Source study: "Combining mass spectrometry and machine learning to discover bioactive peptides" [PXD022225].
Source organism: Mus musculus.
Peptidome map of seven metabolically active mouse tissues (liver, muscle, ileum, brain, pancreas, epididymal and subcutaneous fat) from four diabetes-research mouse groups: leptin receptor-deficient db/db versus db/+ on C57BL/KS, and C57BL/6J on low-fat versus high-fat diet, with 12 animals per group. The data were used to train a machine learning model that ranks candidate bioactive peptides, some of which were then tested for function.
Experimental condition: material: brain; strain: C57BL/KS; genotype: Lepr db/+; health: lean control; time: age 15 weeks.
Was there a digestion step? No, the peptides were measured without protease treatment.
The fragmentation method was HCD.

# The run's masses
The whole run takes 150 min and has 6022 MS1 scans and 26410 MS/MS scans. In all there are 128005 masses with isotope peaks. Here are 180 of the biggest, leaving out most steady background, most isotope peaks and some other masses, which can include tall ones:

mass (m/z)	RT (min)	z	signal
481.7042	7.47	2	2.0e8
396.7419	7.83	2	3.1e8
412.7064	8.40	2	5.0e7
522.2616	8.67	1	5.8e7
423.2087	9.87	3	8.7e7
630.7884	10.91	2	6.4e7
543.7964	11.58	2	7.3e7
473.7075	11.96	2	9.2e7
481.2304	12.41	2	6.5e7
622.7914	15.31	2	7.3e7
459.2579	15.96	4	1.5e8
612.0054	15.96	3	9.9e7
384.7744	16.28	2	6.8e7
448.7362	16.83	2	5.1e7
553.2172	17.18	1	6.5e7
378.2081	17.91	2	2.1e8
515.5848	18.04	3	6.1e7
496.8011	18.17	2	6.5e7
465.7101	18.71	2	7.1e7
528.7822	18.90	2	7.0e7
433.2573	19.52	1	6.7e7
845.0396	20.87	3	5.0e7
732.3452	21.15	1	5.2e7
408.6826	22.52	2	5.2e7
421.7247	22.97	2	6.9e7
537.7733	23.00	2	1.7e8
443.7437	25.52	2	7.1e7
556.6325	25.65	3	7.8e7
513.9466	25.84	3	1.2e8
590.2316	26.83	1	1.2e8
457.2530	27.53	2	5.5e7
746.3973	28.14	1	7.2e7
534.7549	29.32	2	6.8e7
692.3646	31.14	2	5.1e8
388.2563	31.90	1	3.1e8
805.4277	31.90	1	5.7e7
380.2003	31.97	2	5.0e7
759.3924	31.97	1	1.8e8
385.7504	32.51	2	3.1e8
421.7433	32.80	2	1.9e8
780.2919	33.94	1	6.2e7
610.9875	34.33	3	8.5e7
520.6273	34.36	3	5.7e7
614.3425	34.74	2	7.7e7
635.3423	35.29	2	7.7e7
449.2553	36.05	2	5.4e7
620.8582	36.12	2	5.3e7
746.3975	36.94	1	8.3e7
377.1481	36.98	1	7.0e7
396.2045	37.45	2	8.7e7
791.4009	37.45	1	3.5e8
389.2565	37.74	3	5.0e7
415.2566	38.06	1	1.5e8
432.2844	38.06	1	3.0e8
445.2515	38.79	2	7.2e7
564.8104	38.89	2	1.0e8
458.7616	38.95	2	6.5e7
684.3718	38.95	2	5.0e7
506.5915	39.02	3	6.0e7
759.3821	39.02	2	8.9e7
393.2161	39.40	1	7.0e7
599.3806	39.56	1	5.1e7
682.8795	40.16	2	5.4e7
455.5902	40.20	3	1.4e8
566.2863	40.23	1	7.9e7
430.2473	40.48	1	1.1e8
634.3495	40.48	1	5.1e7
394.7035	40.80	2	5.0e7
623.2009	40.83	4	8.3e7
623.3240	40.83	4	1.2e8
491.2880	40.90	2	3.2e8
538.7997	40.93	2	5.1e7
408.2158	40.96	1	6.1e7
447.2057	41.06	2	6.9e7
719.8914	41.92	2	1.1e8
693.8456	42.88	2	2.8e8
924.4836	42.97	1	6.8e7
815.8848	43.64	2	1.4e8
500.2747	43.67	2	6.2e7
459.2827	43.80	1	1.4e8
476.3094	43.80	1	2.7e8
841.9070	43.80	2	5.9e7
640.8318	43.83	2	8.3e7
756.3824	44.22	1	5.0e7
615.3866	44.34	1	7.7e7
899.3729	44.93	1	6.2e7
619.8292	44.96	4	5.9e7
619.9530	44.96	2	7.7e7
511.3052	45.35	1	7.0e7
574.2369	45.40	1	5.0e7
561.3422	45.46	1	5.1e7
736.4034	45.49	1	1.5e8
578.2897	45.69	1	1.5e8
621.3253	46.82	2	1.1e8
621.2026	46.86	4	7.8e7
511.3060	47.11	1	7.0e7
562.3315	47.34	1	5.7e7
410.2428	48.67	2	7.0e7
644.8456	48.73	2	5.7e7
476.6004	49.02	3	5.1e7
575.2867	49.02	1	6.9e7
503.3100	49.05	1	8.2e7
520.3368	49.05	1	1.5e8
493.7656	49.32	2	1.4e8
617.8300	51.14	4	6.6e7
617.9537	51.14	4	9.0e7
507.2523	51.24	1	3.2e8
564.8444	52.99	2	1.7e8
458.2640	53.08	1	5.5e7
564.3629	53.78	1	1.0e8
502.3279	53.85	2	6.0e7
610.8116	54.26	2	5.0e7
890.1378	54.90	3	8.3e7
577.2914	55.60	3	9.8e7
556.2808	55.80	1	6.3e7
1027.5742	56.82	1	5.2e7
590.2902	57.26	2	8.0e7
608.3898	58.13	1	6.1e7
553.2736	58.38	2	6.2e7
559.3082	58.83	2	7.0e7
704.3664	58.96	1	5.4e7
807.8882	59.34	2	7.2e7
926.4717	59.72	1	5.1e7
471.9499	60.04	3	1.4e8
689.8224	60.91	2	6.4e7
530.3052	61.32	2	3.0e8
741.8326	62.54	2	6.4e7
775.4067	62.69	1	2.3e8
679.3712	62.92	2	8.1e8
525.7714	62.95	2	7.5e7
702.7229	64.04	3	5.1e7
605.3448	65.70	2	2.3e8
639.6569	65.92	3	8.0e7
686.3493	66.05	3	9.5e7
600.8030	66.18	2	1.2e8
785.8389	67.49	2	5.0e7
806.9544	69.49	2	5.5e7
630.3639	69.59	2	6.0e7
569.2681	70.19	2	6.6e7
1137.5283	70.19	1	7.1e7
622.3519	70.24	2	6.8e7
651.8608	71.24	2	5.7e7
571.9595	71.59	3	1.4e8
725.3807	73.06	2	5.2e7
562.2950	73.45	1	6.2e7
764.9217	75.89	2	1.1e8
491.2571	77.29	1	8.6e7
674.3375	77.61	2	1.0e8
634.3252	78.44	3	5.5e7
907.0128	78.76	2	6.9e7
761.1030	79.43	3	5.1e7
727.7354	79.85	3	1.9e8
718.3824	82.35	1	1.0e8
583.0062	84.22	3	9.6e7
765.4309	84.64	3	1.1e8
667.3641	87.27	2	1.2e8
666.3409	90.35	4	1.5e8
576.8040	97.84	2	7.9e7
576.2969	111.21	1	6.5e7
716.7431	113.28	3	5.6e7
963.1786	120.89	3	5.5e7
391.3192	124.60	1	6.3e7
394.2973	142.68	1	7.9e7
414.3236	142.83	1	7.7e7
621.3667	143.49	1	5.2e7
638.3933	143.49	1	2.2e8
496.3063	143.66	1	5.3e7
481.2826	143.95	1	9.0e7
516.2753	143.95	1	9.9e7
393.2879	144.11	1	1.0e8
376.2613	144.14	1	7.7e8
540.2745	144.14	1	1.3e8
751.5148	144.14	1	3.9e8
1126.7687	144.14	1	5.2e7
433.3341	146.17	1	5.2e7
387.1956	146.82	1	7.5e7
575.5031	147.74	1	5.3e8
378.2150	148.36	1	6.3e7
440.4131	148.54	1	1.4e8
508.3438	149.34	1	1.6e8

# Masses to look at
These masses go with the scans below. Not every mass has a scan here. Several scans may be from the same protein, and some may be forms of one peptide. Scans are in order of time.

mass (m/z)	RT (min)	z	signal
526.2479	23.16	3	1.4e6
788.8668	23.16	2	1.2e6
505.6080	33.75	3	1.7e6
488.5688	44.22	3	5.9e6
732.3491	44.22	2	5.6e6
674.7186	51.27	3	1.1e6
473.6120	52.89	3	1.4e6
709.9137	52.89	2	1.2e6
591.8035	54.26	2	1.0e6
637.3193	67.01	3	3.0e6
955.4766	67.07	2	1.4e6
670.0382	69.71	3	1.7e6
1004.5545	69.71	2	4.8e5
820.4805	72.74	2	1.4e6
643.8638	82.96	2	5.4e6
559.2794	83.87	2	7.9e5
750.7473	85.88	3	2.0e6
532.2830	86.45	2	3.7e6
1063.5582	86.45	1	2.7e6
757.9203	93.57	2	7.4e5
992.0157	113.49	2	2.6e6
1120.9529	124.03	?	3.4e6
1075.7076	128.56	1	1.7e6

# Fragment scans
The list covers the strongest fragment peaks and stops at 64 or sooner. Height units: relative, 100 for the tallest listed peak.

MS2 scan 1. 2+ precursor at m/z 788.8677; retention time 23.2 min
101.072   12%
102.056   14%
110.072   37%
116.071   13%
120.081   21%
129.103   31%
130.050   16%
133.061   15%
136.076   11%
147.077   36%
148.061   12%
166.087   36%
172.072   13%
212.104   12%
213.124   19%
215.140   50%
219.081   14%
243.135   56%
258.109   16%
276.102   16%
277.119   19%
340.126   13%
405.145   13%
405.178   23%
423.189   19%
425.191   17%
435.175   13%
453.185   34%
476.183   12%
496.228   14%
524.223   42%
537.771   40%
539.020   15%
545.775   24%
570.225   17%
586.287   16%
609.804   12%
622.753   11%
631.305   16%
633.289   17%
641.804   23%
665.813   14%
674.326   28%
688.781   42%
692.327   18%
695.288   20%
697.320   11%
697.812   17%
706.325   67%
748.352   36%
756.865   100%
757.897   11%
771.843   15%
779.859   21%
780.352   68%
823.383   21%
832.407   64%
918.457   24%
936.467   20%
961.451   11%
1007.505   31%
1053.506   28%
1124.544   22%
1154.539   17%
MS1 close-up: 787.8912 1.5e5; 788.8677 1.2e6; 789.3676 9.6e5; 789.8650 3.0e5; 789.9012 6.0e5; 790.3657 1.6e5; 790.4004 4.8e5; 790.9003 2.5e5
Explained peaks:
| m/z | ion |
|---|---|
| 756.865 | parent-64^2 |
| 780.352 | parent-17^2 |
| 706.325 | b14^2 |
| 524.223 | b6 |
| 110.072 | Imm-H |
| 166.087 | y1 |
| 453.185 | b5 |
| 1007.505 | b11 |
| 1053.506 | y9 |
| 918.457 | b10-18 |
| 405.178 | y3-18 |
| 641.804 | b13^2 |
| 1124.544 | y10 |
| 779.859 | parent-18^2 |
| 120.081 | Imm-F |
| 823.383 | b9 |
| 695.288 | b8 |
| 936.467 | b10 |
| 423.189 | y3 |
| 277.119 | y2-18 |
| 633.289 | b13-17^2 |
| 697.812 | b14-17^2 |
| 1154.539 | b12 |
| 570.225 | y4 |
| 425.191 | a5 |
| 631.305 | y11^2 |
| 258.109 | QE internal |
| 276.102 | M[+15.9949]Q internal |
| 219.081 | AM[+15.9949] internal |
| 102.056 | Imm-E |
| 665.813 | y12-18^2 |
| 496.228 | a6 |
| 435.175 | b5-18 |
| 405.145 | M[+15.9949]QE internal |
| 172.072 | b2 |
| 101.072 | Imm-Q |
| 476.183 | AM[+15.9949]QE internal |
| 697.320 | b14-18^2 |
Peptide: NGGSHAGNKLAM[+15.9949]QEF
Confidence: 0.99
Also possible: none
From: Gamma-enolase (Eno2, P17183) (or a close relative)

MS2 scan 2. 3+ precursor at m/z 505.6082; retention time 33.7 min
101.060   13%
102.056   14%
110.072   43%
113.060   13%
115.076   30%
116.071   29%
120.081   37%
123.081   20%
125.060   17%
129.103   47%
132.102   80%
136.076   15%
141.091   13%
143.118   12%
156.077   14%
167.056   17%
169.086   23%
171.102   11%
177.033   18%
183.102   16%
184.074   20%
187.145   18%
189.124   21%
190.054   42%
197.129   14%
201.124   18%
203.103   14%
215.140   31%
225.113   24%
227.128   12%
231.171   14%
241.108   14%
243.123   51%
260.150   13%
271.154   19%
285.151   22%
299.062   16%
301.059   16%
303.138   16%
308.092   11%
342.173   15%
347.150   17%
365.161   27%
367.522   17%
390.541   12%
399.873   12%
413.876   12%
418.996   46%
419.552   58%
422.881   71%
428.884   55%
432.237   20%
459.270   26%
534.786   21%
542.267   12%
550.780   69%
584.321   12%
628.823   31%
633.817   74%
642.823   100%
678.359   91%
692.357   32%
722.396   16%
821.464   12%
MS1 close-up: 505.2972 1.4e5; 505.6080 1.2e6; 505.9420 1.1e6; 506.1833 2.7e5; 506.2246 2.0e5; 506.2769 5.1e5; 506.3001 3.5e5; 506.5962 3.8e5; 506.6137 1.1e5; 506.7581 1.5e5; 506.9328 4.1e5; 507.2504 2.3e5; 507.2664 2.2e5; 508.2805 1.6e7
Explained peaks:
| m/z | ion |
|---|---|
| 642.823 | b11^2 |
| 132.102 | y1 |
| 633.817 | b11-18^2 |
| 550.780 | b9^2 |
| 110.072 | Imm-H |
| 120.081 | Imm-F |
| 692.357 | b12^2 |
| 285.151 | b5^2 |
| 432.237 | b4 |
| 342.173 | b6^2 |
| 231.171 | y2 |
| 542.267 | b9-17^2 |
Peptide: RFAGHNFRNPSVL
Confidence: 0.99
Also possible: none
From: Gamma-enolase (Eno2, P17183)

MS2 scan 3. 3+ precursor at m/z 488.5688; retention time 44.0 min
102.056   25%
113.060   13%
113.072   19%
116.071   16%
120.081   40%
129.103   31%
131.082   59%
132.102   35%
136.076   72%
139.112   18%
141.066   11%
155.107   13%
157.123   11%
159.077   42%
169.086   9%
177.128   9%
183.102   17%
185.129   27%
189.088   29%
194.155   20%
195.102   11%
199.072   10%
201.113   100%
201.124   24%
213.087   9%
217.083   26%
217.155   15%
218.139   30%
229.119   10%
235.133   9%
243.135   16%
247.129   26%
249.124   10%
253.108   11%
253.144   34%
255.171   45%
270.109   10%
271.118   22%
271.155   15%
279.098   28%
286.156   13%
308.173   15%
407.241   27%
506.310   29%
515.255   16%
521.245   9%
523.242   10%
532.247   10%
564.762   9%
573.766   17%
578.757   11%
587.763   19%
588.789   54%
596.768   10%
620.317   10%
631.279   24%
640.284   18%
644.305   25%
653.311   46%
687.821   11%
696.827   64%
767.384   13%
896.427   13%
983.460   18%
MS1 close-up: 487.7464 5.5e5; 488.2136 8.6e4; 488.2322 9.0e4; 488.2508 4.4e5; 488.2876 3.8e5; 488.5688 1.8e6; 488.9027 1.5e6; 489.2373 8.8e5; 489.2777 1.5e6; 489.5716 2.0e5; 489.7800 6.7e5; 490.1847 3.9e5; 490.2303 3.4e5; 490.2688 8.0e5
Explained peaks:
| m/z | ion |
|---|---|
| 136.076 | Imm-Y |
| 696.827 | y11^2 |
| 131.082 | a2 |
| 588.789 | y9^2 |
| 653.311 | y10^2 |
| 159.077 | b2 |
| 120.081 | Imm-F |
| 132.102 | y1 |
| 247.129 | y2 |
| 102.056 | Imm-E |
| 644.305 | y10-18^2 |
| 515.255 | y8^2 |
| 141.066 | b2-18 |
| 687.821 | y11-18^2 |
| 229.119 | y2-18 |
| 270.109 | b3-18 |
Peptide: ASEFYRDGKYDL
Confidence: 0.99
Also possible: none
From: Gamma-enolase (Eno2, P17183)

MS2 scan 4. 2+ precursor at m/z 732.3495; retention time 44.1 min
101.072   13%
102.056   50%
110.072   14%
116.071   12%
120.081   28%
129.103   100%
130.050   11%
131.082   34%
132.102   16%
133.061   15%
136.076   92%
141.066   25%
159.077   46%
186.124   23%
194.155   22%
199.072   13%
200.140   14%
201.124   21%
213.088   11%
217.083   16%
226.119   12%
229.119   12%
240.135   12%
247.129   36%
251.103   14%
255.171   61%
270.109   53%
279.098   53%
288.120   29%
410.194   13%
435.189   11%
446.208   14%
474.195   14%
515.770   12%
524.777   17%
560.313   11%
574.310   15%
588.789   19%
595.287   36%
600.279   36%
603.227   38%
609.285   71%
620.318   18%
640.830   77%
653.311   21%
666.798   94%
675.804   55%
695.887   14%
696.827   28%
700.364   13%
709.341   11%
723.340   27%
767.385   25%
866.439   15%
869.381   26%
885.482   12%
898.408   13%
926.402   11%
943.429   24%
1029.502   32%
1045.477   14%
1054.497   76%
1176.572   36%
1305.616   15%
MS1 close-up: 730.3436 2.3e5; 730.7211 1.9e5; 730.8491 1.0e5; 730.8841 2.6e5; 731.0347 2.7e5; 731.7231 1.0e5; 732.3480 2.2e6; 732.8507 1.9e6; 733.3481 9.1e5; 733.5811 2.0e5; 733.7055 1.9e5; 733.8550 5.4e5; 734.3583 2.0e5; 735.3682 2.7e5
The same neutral mass as scan 3, in a different charge state and at about the same time. Shared peaks include scan 3's b2, y1, y2, y9^2, y10^2 and y11^2.
Explained peaks:
| m/z | ion |
|---|---|
| 666.798 | b11^2 |
| 136.076 | Imm-Y |
| 1054.497 | b9 |
| 609.285 | b10^2 |
| 270.109 | b3-18 |
| 279.098 | YD internal |
| 102.056 | Imm-E |
| 159.077 | b2 |
| 600.279 | b10-18^2 |
| 1176.572 | y9 |
| 247.129 | y2 |
| 131.082 | a2 |
| 1029.502 | y8 |
| 288.120 | b3 |
| 696.827 | y11^2 |
| 120.081 | Imm-F |
| 723.340 | parent-18^2 |
| 869.381 | b7 |
| 141.066 | b2-18 |
| 186.124 | GK internal |
| 653.311 | y10^2 |
| 588.789 | y9^2 |
| 132.102 | y1 |
| 217.083 | SE internal |
| 1305.616 | y10 |
| 866.439 | y7 |
| 251.103 | YD-28 internal |
| 410.194 | y3 |
| 199.072 | SE-18 internal |
| 898.408 | a8 |
| 229.119 | y2-18 |
| 926.402 | b8 |
| 435.189 | b4 |
Peptide: ASEFYRDGKYDL
Confidence: 0.99
Also possible: none
From: Gamma-enolase (Eno2, P17183)

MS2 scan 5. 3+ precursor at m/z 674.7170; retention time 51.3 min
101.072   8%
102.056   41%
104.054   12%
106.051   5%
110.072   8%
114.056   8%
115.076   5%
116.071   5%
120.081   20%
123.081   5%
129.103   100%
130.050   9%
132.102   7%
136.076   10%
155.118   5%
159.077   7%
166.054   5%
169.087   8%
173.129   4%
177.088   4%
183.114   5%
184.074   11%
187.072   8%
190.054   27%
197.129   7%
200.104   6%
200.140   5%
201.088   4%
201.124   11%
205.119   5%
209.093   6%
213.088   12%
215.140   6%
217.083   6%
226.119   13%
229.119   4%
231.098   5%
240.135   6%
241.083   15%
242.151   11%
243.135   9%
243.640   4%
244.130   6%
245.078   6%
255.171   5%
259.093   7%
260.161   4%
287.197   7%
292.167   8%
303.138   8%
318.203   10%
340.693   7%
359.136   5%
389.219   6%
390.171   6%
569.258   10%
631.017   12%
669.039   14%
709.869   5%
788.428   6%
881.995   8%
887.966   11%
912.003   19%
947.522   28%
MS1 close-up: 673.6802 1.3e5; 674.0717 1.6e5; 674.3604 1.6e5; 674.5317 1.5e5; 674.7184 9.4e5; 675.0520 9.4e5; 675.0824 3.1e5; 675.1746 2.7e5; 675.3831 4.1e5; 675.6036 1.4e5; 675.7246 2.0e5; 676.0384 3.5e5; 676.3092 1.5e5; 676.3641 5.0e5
Explained peaks:
| m/z | ion |
|---|---|
| 102.056 | Imm-E |
| 947.522 | y17^2 |
| 912.003 | y16^2 |
| 669.039 | parent-17^3 |
| 242.151 | y2-18 |
| 136.076 | Imm-Y |
| 243.135 | y2-17 |
| 110.072 | Imm-H |
| 881.995 | b16^2 |
| 101.072 | Imm-Q |
| 132.102 | y1 |
| 240.135 | b3-17 |
| 200.140 | b2 |
| 183.114 | b2-17 |
| 260.161 | y2 |
Peptide: KAGAAERDLPLYRHIAQL
Confidence: 0.60
Also possible: none
From: Gamma-enolase (Eno2, P17183), if the peptide is right

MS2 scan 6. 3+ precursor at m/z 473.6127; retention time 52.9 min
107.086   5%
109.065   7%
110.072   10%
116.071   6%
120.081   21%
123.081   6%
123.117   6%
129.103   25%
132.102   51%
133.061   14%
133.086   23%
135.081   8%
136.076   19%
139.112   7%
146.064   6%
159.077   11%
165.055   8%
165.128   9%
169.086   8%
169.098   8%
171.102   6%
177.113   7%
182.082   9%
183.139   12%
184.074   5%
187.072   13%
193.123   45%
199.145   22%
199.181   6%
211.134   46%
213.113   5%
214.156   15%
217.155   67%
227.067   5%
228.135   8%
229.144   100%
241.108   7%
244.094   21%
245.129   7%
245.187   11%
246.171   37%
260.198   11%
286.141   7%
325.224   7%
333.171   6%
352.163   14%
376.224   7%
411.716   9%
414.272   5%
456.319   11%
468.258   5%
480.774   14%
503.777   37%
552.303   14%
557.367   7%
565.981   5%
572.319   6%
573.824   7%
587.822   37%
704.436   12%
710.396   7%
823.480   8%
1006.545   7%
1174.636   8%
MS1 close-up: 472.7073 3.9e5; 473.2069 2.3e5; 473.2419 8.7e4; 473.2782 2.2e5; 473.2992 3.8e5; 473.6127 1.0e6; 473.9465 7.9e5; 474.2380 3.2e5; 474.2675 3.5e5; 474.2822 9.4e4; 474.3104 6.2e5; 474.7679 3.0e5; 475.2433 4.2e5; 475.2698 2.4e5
Explained peaks:
| m/z | ion |
|---|---|
| 132.102 | y1 |
| 503.777 | b9^2 |
| 587.822 | b11^2 |
| 552.303 | b10^2 |
| 352.163 | b3 |
| 245.187 | y2 |
| 110.072 | Imm-H |
| 411.716 | b7^2 |
| 1174.636 | b11 |
| 1006.545 | b9 |
| 468.258 | b8^2 |
Peptide: VDHINSRIAPALI
Confidence: 0.99
Also possible: none
From: Gamma-enolase (Eno2, P17183)

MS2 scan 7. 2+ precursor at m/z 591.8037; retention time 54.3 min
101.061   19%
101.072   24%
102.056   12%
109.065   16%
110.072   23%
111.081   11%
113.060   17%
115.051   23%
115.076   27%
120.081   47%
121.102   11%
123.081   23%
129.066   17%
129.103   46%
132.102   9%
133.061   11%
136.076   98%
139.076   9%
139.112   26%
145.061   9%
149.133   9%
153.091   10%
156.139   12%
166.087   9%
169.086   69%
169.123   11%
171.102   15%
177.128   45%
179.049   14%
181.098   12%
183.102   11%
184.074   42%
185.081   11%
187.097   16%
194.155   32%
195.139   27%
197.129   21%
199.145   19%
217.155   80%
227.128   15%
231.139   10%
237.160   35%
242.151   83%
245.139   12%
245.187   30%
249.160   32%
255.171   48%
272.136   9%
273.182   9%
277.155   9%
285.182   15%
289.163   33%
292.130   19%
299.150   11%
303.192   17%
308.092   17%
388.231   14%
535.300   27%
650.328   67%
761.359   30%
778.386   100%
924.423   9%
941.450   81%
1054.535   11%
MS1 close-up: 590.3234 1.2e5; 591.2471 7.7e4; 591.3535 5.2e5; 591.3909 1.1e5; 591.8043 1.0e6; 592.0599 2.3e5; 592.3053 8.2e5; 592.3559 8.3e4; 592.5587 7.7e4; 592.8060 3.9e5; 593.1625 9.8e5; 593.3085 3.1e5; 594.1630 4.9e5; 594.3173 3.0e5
Explained peaks:
| m/z | ion |
|---|---|
| 778.386 | y6 |
| 136.076 | Imm-Y |
| 242.151 | b3 |
| 941.450 | y7 |
| 650.328 | y5 |
| 120.081 | Imm-F |
| 289.163 | y2 |
| 761.359 | y6-17 |
| 535.300 | y4 |
| 101.072 | a2 |
| 115.051 | y1-18 |
| 129.066 | b2 |
| 388.231 | y3 |
| 133.061 | y1 |
| 1054.535 | y8 |
| 924.423 | y7-17 |
| 272.136 | y2-17 |
Peptide: GALYQDFVRN
Confidence: 0.99
Also possible: none
From: Gamma-enolase (Eno2, P17183)

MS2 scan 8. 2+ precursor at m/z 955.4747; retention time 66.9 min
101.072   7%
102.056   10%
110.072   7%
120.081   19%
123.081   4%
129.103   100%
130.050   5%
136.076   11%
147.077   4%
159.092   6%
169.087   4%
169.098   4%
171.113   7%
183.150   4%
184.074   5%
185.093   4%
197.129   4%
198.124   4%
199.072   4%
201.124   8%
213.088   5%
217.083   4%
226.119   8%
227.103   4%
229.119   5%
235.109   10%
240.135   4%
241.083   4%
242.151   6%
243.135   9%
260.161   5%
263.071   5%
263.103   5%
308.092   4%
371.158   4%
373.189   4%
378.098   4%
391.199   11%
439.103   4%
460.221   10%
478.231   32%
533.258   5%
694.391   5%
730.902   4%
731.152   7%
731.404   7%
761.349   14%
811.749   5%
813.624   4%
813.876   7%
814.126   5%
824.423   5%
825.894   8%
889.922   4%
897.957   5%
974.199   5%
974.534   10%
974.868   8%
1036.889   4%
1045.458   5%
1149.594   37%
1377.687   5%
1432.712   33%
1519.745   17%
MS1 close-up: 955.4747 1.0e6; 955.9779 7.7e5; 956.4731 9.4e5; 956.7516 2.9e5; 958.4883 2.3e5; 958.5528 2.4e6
Explained peaks:
| m/z | ion |
|---|---|
| 1149.594 | y10 |
| 1432.712 | y13 |
| 478.231 | b4 |
| 120.081 | Imm-F |
| 1519.745 | y14 |
| 761.349 | b7 |
| 136.076 | Imm-Y |
| 391.199 | b3 |
| 460.221 | b4-18 |
| 235.109 | a2 |
| 243.135 | y2-17 |
| 825.894 | b15^2 |
| 101.072 | Imm-Q |
| 242.151 | y2-18 |
| 260.161 | y2 |
| 533.258 | y5 |
| 263.103 | b2 |
| 897.957 | y16^2 |
| 213.088 | DP internal |
| 1377.687 | b12 |
| 824.423 | y15^2 |
| 185.093 | SP internal |
| 373.189 | b3-18 |
| 889.922 | b16^2 |
| 371.158 | SPAD internal |
| 169.098 | PA internal |
Peptide: DFKSPADPSRYITGDQL
Confidence: 0.99
Also possible: none
From: Gamma-enolase (Eno2, P17183)

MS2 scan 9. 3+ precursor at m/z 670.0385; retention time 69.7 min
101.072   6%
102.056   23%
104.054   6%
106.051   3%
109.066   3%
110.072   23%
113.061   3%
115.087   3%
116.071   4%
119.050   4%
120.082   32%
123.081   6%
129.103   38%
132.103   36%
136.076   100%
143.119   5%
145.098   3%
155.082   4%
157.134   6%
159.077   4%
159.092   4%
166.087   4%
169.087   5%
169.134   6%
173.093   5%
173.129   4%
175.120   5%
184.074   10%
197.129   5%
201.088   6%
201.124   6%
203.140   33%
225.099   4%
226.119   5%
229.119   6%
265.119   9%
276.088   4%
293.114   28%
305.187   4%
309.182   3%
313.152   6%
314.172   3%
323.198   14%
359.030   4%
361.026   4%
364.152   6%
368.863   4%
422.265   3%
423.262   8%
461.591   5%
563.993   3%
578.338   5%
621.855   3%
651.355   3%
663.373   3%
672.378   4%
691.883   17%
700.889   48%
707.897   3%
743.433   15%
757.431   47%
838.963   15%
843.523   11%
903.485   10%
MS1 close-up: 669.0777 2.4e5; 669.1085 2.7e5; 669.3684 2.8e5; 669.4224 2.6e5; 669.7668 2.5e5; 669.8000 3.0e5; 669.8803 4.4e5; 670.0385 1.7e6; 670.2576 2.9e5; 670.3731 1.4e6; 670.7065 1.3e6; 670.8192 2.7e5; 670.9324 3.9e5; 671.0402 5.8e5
Explained peaks:
| m/z | ion |
|---|---|
| 136.076 | Imm-Y |
| 700.889 | b15^2 |
| 757.431 | b16^2 |
| 132.103 | y1 |
| 203.140 | y2 |
| 120.082 | Imm-F |
| 293.114 | YE internal |
| 102.056 | Imm-E |
| 691.883 | b15-18^2 |
| 838.963 | b17^2 |
| 843.523 | b8 |
| 903.485 | b18^2 |
| 265.119 | YE-28 internal |
| 364.152 | YEA internal |
| 169.134 | VP-28 internal |
| 201.088 | EA internal |
| 313.152 | PSGA internal |
| 173.093 | EA-28 internal |
| 578.338 | b12^2 |
| 197.129 | VP internal |
| 159.077 | AS internal |
| 672.378 | b14^2 |
| 663.373 | b14-18^2 |
| 422.265 | b8^2 |
| 314.172 | y3-18 |
| 621.855 | b13^2 |
Peptide: KGLFRAAVPSGASTGIYEAL
Confidence: 0.90
Also possible: none
From: Gamma-enolase (Eno2, P17183) (or a close relative)

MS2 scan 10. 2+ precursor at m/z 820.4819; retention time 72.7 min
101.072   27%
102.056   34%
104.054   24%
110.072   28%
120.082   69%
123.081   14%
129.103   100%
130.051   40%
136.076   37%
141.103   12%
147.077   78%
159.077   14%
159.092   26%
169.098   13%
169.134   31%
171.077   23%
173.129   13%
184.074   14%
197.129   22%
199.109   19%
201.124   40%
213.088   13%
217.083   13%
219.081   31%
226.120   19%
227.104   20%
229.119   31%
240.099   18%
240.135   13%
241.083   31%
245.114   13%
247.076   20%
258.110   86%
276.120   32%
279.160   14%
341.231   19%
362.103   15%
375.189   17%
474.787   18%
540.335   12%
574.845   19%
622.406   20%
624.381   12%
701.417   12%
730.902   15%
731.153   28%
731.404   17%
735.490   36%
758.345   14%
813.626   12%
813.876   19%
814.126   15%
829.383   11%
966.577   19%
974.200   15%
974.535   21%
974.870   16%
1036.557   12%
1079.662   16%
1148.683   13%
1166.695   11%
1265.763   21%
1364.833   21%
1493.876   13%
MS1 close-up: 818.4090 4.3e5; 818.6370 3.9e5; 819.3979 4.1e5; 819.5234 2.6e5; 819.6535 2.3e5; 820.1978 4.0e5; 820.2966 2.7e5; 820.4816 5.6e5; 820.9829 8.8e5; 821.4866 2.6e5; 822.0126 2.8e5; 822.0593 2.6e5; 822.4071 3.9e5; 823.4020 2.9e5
Explained peaks:
| m/z | ion |
|---|---|
| 258.110 | y2-18 |
| 147.077 | y1 |
| 130.051 | y1-17 |
| 735.490 | b7 |
| 102.056 | Imm-E |
| 276.120 | y2 |
| 101.072 | Imm-Q |
| 1265.763 | b13 |
| 1364.833 | b14 |
| 622.406 | b6 |
| 574.845 | b12-18^2 |
| 966.577 | b10 |
| 341.231 | b3 |
| 474.787 | b10-18^2 |
| 375.189 | y3 |
| 731.404 | y7 |
| 1079.662 | b11 |
| 240.135 | APA internal |
| 1493.876 | b15 |
| 1148.683 | b12-18 |
| 540.335 | b11^2 |
| 624.381 | b13-18^2 |
| 1166.695 | b12 |
Peptide: RIAPALISSGISVVEQ
Confidence: 0.99
Also possible: none
From: Gamma-enolase (Eno2, P17183)

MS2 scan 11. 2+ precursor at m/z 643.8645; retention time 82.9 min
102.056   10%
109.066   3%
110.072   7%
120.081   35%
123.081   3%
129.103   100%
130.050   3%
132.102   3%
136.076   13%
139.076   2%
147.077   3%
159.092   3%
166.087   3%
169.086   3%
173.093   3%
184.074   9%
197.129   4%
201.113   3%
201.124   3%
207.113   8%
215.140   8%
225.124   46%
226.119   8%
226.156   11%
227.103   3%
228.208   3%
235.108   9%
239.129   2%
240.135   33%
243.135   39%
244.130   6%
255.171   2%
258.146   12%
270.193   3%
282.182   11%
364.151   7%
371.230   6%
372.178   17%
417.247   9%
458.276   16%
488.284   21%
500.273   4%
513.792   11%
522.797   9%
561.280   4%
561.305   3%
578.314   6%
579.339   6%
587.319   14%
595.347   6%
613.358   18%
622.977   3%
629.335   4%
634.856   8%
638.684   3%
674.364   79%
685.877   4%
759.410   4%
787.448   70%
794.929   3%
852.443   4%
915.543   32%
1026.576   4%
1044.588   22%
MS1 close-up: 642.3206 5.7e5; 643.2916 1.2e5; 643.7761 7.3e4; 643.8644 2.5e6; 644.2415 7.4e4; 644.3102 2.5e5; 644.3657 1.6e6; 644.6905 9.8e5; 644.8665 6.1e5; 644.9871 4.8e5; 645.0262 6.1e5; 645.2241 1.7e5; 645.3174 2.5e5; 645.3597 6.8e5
Explained peaks:
| m/z | ion |
|---|---|
| 674.364 | y5 |
| 787.448 | y6 |
| 225.124 | b2-18 |
| 243.135 | b2 |
| 240.135 | EK-18 internal |
| 915.543 | y7 |
| 1044.588 | y8 |
| 488.284 | y4 |
| 613.358 | b5 |
| 372.178 | b3 |
| 458.276 | y7^2 |
| 258.146 | EK internal |
| 513.792 | b8^2 |
| 102.056 | a1 |
| 522.797 | y8^2 |
| 417.247 | y3 |
| 634.856 | parent-18^2 |
| 215.140 | a2 |
| 579.339 | y9^2 |
| 595.347 | b5-18 |
| 371.230 | IEK internal |
| 578.314 | b9^2 |
| 500.273 | b4 |
| 1026.576 | b8 |
| 159.092 | Imm-W |
| 130.050 | b1 |
| 132.102 | y1 |
Peptide: [+42.0106]-SIEKIWAREI
Confidence: 0.99
Also possible: none
From: Gamma-enolase (Eno2, P17183)

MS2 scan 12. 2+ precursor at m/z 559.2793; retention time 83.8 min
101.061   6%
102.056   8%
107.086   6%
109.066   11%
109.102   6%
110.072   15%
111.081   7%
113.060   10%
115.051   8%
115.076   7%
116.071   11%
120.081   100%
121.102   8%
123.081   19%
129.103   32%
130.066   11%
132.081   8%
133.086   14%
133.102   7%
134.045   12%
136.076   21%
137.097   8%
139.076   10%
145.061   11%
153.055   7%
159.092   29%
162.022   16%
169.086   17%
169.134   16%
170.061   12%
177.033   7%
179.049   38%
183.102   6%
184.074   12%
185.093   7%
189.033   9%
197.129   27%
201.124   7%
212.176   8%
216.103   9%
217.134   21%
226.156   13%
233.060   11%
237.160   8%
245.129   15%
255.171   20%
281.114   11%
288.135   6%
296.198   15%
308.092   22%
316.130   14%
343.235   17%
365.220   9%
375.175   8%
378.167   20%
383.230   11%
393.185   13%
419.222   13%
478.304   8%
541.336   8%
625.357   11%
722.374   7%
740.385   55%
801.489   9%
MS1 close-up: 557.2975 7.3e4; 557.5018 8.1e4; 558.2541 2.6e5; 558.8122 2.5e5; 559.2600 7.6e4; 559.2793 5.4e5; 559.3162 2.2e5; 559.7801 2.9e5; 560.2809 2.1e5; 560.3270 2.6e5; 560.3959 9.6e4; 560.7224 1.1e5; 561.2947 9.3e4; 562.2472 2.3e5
Explained peaks:
| m/z | ion |
|---|---|
| 120.081 | Imm-F |
| 740.385 | b7 |
| 197.129 | b2 |
| 378.167 | y3 |
| 169.134 | a2 |
| 296.198 | b3 |
| 134.045 | y1 |
| 281.114 | y2 |
| 625.357 | b6 |
| 383.230 | b4 |
| 365.220 | b4-18 |
| 478.304 | b5-18 |
| 102.056 | Imm-E |
| 722.374 | b7-18 |
Peptide: PVVSIEDPFD
Confidence: 0.99
Also possible: none
From: Gamma-enolase (Eno2, P17183) (or a close relative)

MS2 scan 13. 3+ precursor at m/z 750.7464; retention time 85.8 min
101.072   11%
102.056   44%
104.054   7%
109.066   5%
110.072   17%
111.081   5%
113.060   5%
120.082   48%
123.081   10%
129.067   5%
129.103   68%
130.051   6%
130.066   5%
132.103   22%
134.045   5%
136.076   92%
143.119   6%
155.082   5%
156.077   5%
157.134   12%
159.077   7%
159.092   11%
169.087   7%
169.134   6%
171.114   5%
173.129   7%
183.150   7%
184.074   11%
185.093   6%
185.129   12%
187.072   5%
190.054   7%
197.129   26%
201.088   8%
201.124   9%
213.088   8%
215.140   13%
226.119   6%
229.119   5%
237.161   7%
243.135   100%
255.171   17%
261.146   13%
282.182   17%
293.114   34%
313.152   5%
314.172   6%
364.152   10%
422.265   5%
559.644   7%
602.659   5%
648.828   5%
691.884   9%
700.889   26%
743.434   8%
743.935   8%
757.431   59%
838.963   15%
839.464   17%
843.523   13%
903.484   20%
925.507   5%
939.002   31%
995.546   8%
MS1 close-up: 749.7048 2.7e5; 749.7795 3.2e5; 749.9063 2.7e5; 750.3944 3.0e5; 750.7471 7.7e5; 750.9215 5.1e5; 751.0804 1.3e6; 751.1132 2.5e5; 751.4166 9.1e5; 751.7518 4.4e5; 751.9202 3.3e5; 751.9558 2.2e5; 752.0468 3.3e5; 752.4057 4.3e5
Against scan 9, this peptide measures about 242.12 Da heavier. The peaks in common include scan 9's b8, b8^2, b15^2, b16^2, b17^2, b18^2 and y1.
Explained peaks:
| m/z | ion |
|---|---|
| 243.135 | y2-18 |
| 136.076 | Imm-Y |
| 757.431 | b16^2 |
| 120.082 | Imm-F |
| 102.056 | Imm-E |
| 293.114 | YE internal |
| 939.002 | b19^2 |
| 197.129 | VP internal |
| 700.889 | b15^2 |
| 132.103 | y1 |
| 903.484 | b18^2 |
| 839.464 | b17^2+i |
| 282.182 | b3-17 |
| 838.963 | b17^2 |
| 261.146 | y2 |
| 843.523 | b8 |
| 157.134 | AL-28 internal |
| 185.129 | AL internal |
| 101.072 | GA-28 internal |
| 364.152 | YEA internal |
| 691.884 | b15-18^2 |
| 995.546 | b20^2 |
| 201.088 | EA internal |
| 159.077 | AS internal |
| 169.134 | VP-28 internal |
| 143.119 | GL-28 internal |
| 185.093 | PS internal |
| 314.172 | EAL internal |
| 313.152 | PSGA internal |
| 129.067 | GA internal |
| 422.265 | b8^2 |
| 171.114 | GL internal |
Peptide: KGLFRAAVPSGASTGIYEALEL
Confidence: 0.90
Also possible: none
From: Gamma-enolase (Eno2, P17183) (or a close relative)

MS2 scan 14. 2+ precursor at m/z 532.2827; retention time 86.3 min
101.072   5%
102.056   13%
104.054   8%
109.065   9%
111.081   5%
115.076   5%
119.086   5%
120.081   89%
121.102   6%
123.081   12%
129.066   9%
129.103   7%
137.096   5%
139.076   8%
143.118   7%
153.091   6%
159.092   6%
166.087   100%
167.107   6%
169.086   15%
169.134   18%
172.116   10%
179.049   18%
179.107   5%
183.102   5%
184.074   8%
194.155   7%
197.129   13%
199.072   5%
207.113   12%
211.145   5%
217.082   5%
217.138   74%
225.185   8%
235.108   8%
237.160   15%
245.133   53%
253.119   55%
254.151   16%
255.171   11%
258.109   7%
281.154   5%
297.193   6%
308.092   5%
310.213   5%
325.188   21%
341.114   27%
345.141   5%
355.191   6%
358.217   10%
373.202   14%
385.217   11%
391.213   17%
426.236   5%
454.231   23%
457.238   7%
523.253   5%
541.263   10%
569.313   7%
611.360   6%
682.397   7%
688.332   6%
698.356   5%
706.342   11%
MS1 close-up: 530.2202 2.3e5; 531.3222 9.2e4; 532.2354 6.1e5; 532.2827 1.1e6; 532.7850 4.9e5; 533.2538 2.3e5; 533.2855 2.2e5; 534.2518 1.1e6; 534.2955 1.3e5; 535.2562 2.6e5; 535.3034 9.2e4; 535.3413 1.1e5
Explained peaks:
| m/z | ion |
|---|---|
| 166.087 | y1 |
| 120.081 | Imm-F |
| 217.138 | a2 |
| 253.119 | y2 |
| 245.133 | b2 |
| 454.231 | PVGAE internal |
| 325.188 | PVGA internal |
| 169.134 | PV-28 internal |
| 254.151 | PVG internal |
| 197.129 | PV internal |
| 102.056 | Imm-E |
| 706.342 | y7 |
| 541.263 | PVGAES internal |
| 358.217 | b3 |
| 129.066 | GA internal |
| 104.054 | Imm-M |
| 235.108 | y2-18 |
| 258.109 | GAE internal |
| 682.397 | b7 |
| 611.360 | b6 |
| 688.332 | y7-18 |
| 310.213 | LPV internal |
| 211.145 | LP internal |
| 345.141 | GAES internal |
| 217.082 | ES internal |
| 199.072 | ES-18 internal |
| 101.072 | GA-28 internal |
Peptide: MILPVGAESF
Confidence: 0.99
Also possible: none
From: Gamma-enolase (Eno2, P17183)

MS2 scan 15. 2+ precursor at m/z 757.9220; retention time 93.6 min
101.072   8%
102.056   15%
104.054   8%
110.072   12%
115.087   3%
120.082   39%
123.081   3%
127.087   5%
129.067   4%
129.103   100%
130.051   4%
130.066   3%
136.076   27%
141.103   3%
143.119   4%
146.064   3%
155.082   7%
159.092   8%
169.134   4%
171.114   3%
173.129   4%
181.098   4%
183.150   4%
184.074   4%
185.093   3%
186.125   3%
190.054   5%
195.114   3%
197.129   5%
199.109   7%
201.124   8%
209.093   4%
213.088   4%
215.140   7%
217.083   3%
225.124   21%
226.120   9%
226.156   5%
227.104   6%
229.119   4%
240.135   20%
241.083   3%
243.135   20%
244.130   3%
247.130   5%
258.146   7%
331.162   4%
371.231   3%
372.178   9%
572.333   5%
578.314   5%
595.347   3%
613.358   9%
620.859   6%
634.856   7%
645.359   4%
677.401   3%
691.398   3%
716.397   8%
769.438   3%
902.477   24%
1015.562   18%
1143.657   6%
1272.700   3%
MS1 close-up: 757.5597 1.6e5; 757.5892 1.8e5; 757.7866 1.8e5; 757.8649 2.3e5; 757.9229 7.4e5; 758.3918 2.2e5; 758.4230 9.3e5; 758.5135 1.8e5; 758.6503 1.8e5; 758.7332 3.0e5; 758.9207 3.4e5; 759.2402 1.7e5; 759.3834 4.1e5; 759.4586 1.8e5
Compared with scan 11, the neutral mass is about 228.12 Da heavier. The peaks in common include that scan's b1, b2, b3, b5 and b9^2. Shifted by that mass: that scan's y3 to 645.359 (y5 here), y4 to 716.397 (y6 here), y5 to 902.477 (y7 here), y6 to 1015.562 (y8 here), y7 to 1143.657 (y9 here).
Explained peaks:
| m/z | ion |
|---|---|
| 902.477 | y7 |
| 225.124 | b2-18 |
| 243.135 | b2 |
| 1015.562 | y8 |
| 102.056 | a1 |
| 372.178 | b3 |
| 613.358 | b5 |
| 159.092 | Imm-W |
| 716.397 | y6 |
| 634.856 | b10^2 |
| 215.140 | a2 |
| 1143.657 | y9 |
| 572.333 | y9^2 |
| 247.130 | y2 |
| 578.314 | b9^2 |
| 130.051 | b1 |
| 645.359 | y5 |
| 229.119 | y2-18 |
| 1272.700 | y10 |
| 595.347 | b5-18 |
| 371.231 | IEK internal |
| 691.398 | b11^2 |
Peptide: [+42.0106]-SIEKIWAREILD
Confidence: 0.99
Also possible: none
From: Gamma-enolase (Eno2, P17183)

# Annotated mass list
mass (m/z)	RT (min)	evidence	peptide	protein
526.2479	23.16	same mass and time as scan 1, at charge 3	NGGSHAGNKLAM[+15.9949]QEF	Eno2 (or a close relative)
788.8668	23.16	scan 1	NGGSHAGNKLAM[+15.9949]QEF	Eno2 (or a close relative)
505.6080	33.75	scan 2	RFAGHNFRNPSVL	Eno2
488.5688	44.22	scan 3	ASEFYRDGKYDL	Eno2
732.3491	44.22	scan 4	ASEFYRDGKYDL	Eno2
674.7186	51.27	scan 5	KAGAAERDLPLYRHIAQL (uncertain)	Eno2, if the peptide is right
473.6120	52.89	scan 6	VDHINSRIAPALI	Eno2
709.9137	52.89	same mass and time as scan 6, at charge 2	VDHINSRIAPALI	Eno2
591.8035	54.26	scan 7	GALYQDFVRN	Eno2
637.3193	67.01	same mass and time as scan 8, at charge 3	DFKSPADPSRYITGDQL	Eno2
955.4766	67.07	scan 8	DFKSPADPSRYITGDQL	Eno2
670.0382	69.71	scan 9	KGLFRAAVPSGASTGIYEAL	Eno2 (or a close relative)
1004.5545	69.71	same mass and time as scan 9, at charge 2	KGLFRAAVPSGASTGIYEAL	Eno2 (or a close relative)
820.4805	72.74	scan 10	RIAPALISSGISVVEQ	Eno2
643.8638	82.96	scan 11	[+42.0106]-SIEKIWAREI	Eno2
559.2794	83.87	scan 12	PVVSIEDPFD	Eno2 (or a close relative)
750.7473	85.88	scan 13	KGLFRAAVPSGASTGIYEALEL	Eno2 (or a close relative)
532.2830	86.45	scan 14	MILPVGAESF	Eno2
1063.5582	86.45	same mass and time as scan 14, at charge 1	MILPVGAESF	Eno2
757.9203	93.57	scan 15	[+42.0106]-SIEKIWAREILD	Eno2
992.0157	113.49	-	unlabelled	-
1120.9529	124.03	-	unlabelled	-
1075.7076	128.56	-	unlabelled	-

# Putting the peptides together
- Scans 1, 2, 3, 4, 6, 7, 8, 9, 10, 11, 12, 13, 14 and 15: 13 peptides of Gamma-enolase (Eno2, P17183). These scans cover residues 2-13, 28-49, 66-87, 154-178, 248-286, 288-297 and 422-434 of its 434 residues. 4 of the peptides could also come from a close relative. Scan 5 may belong here too.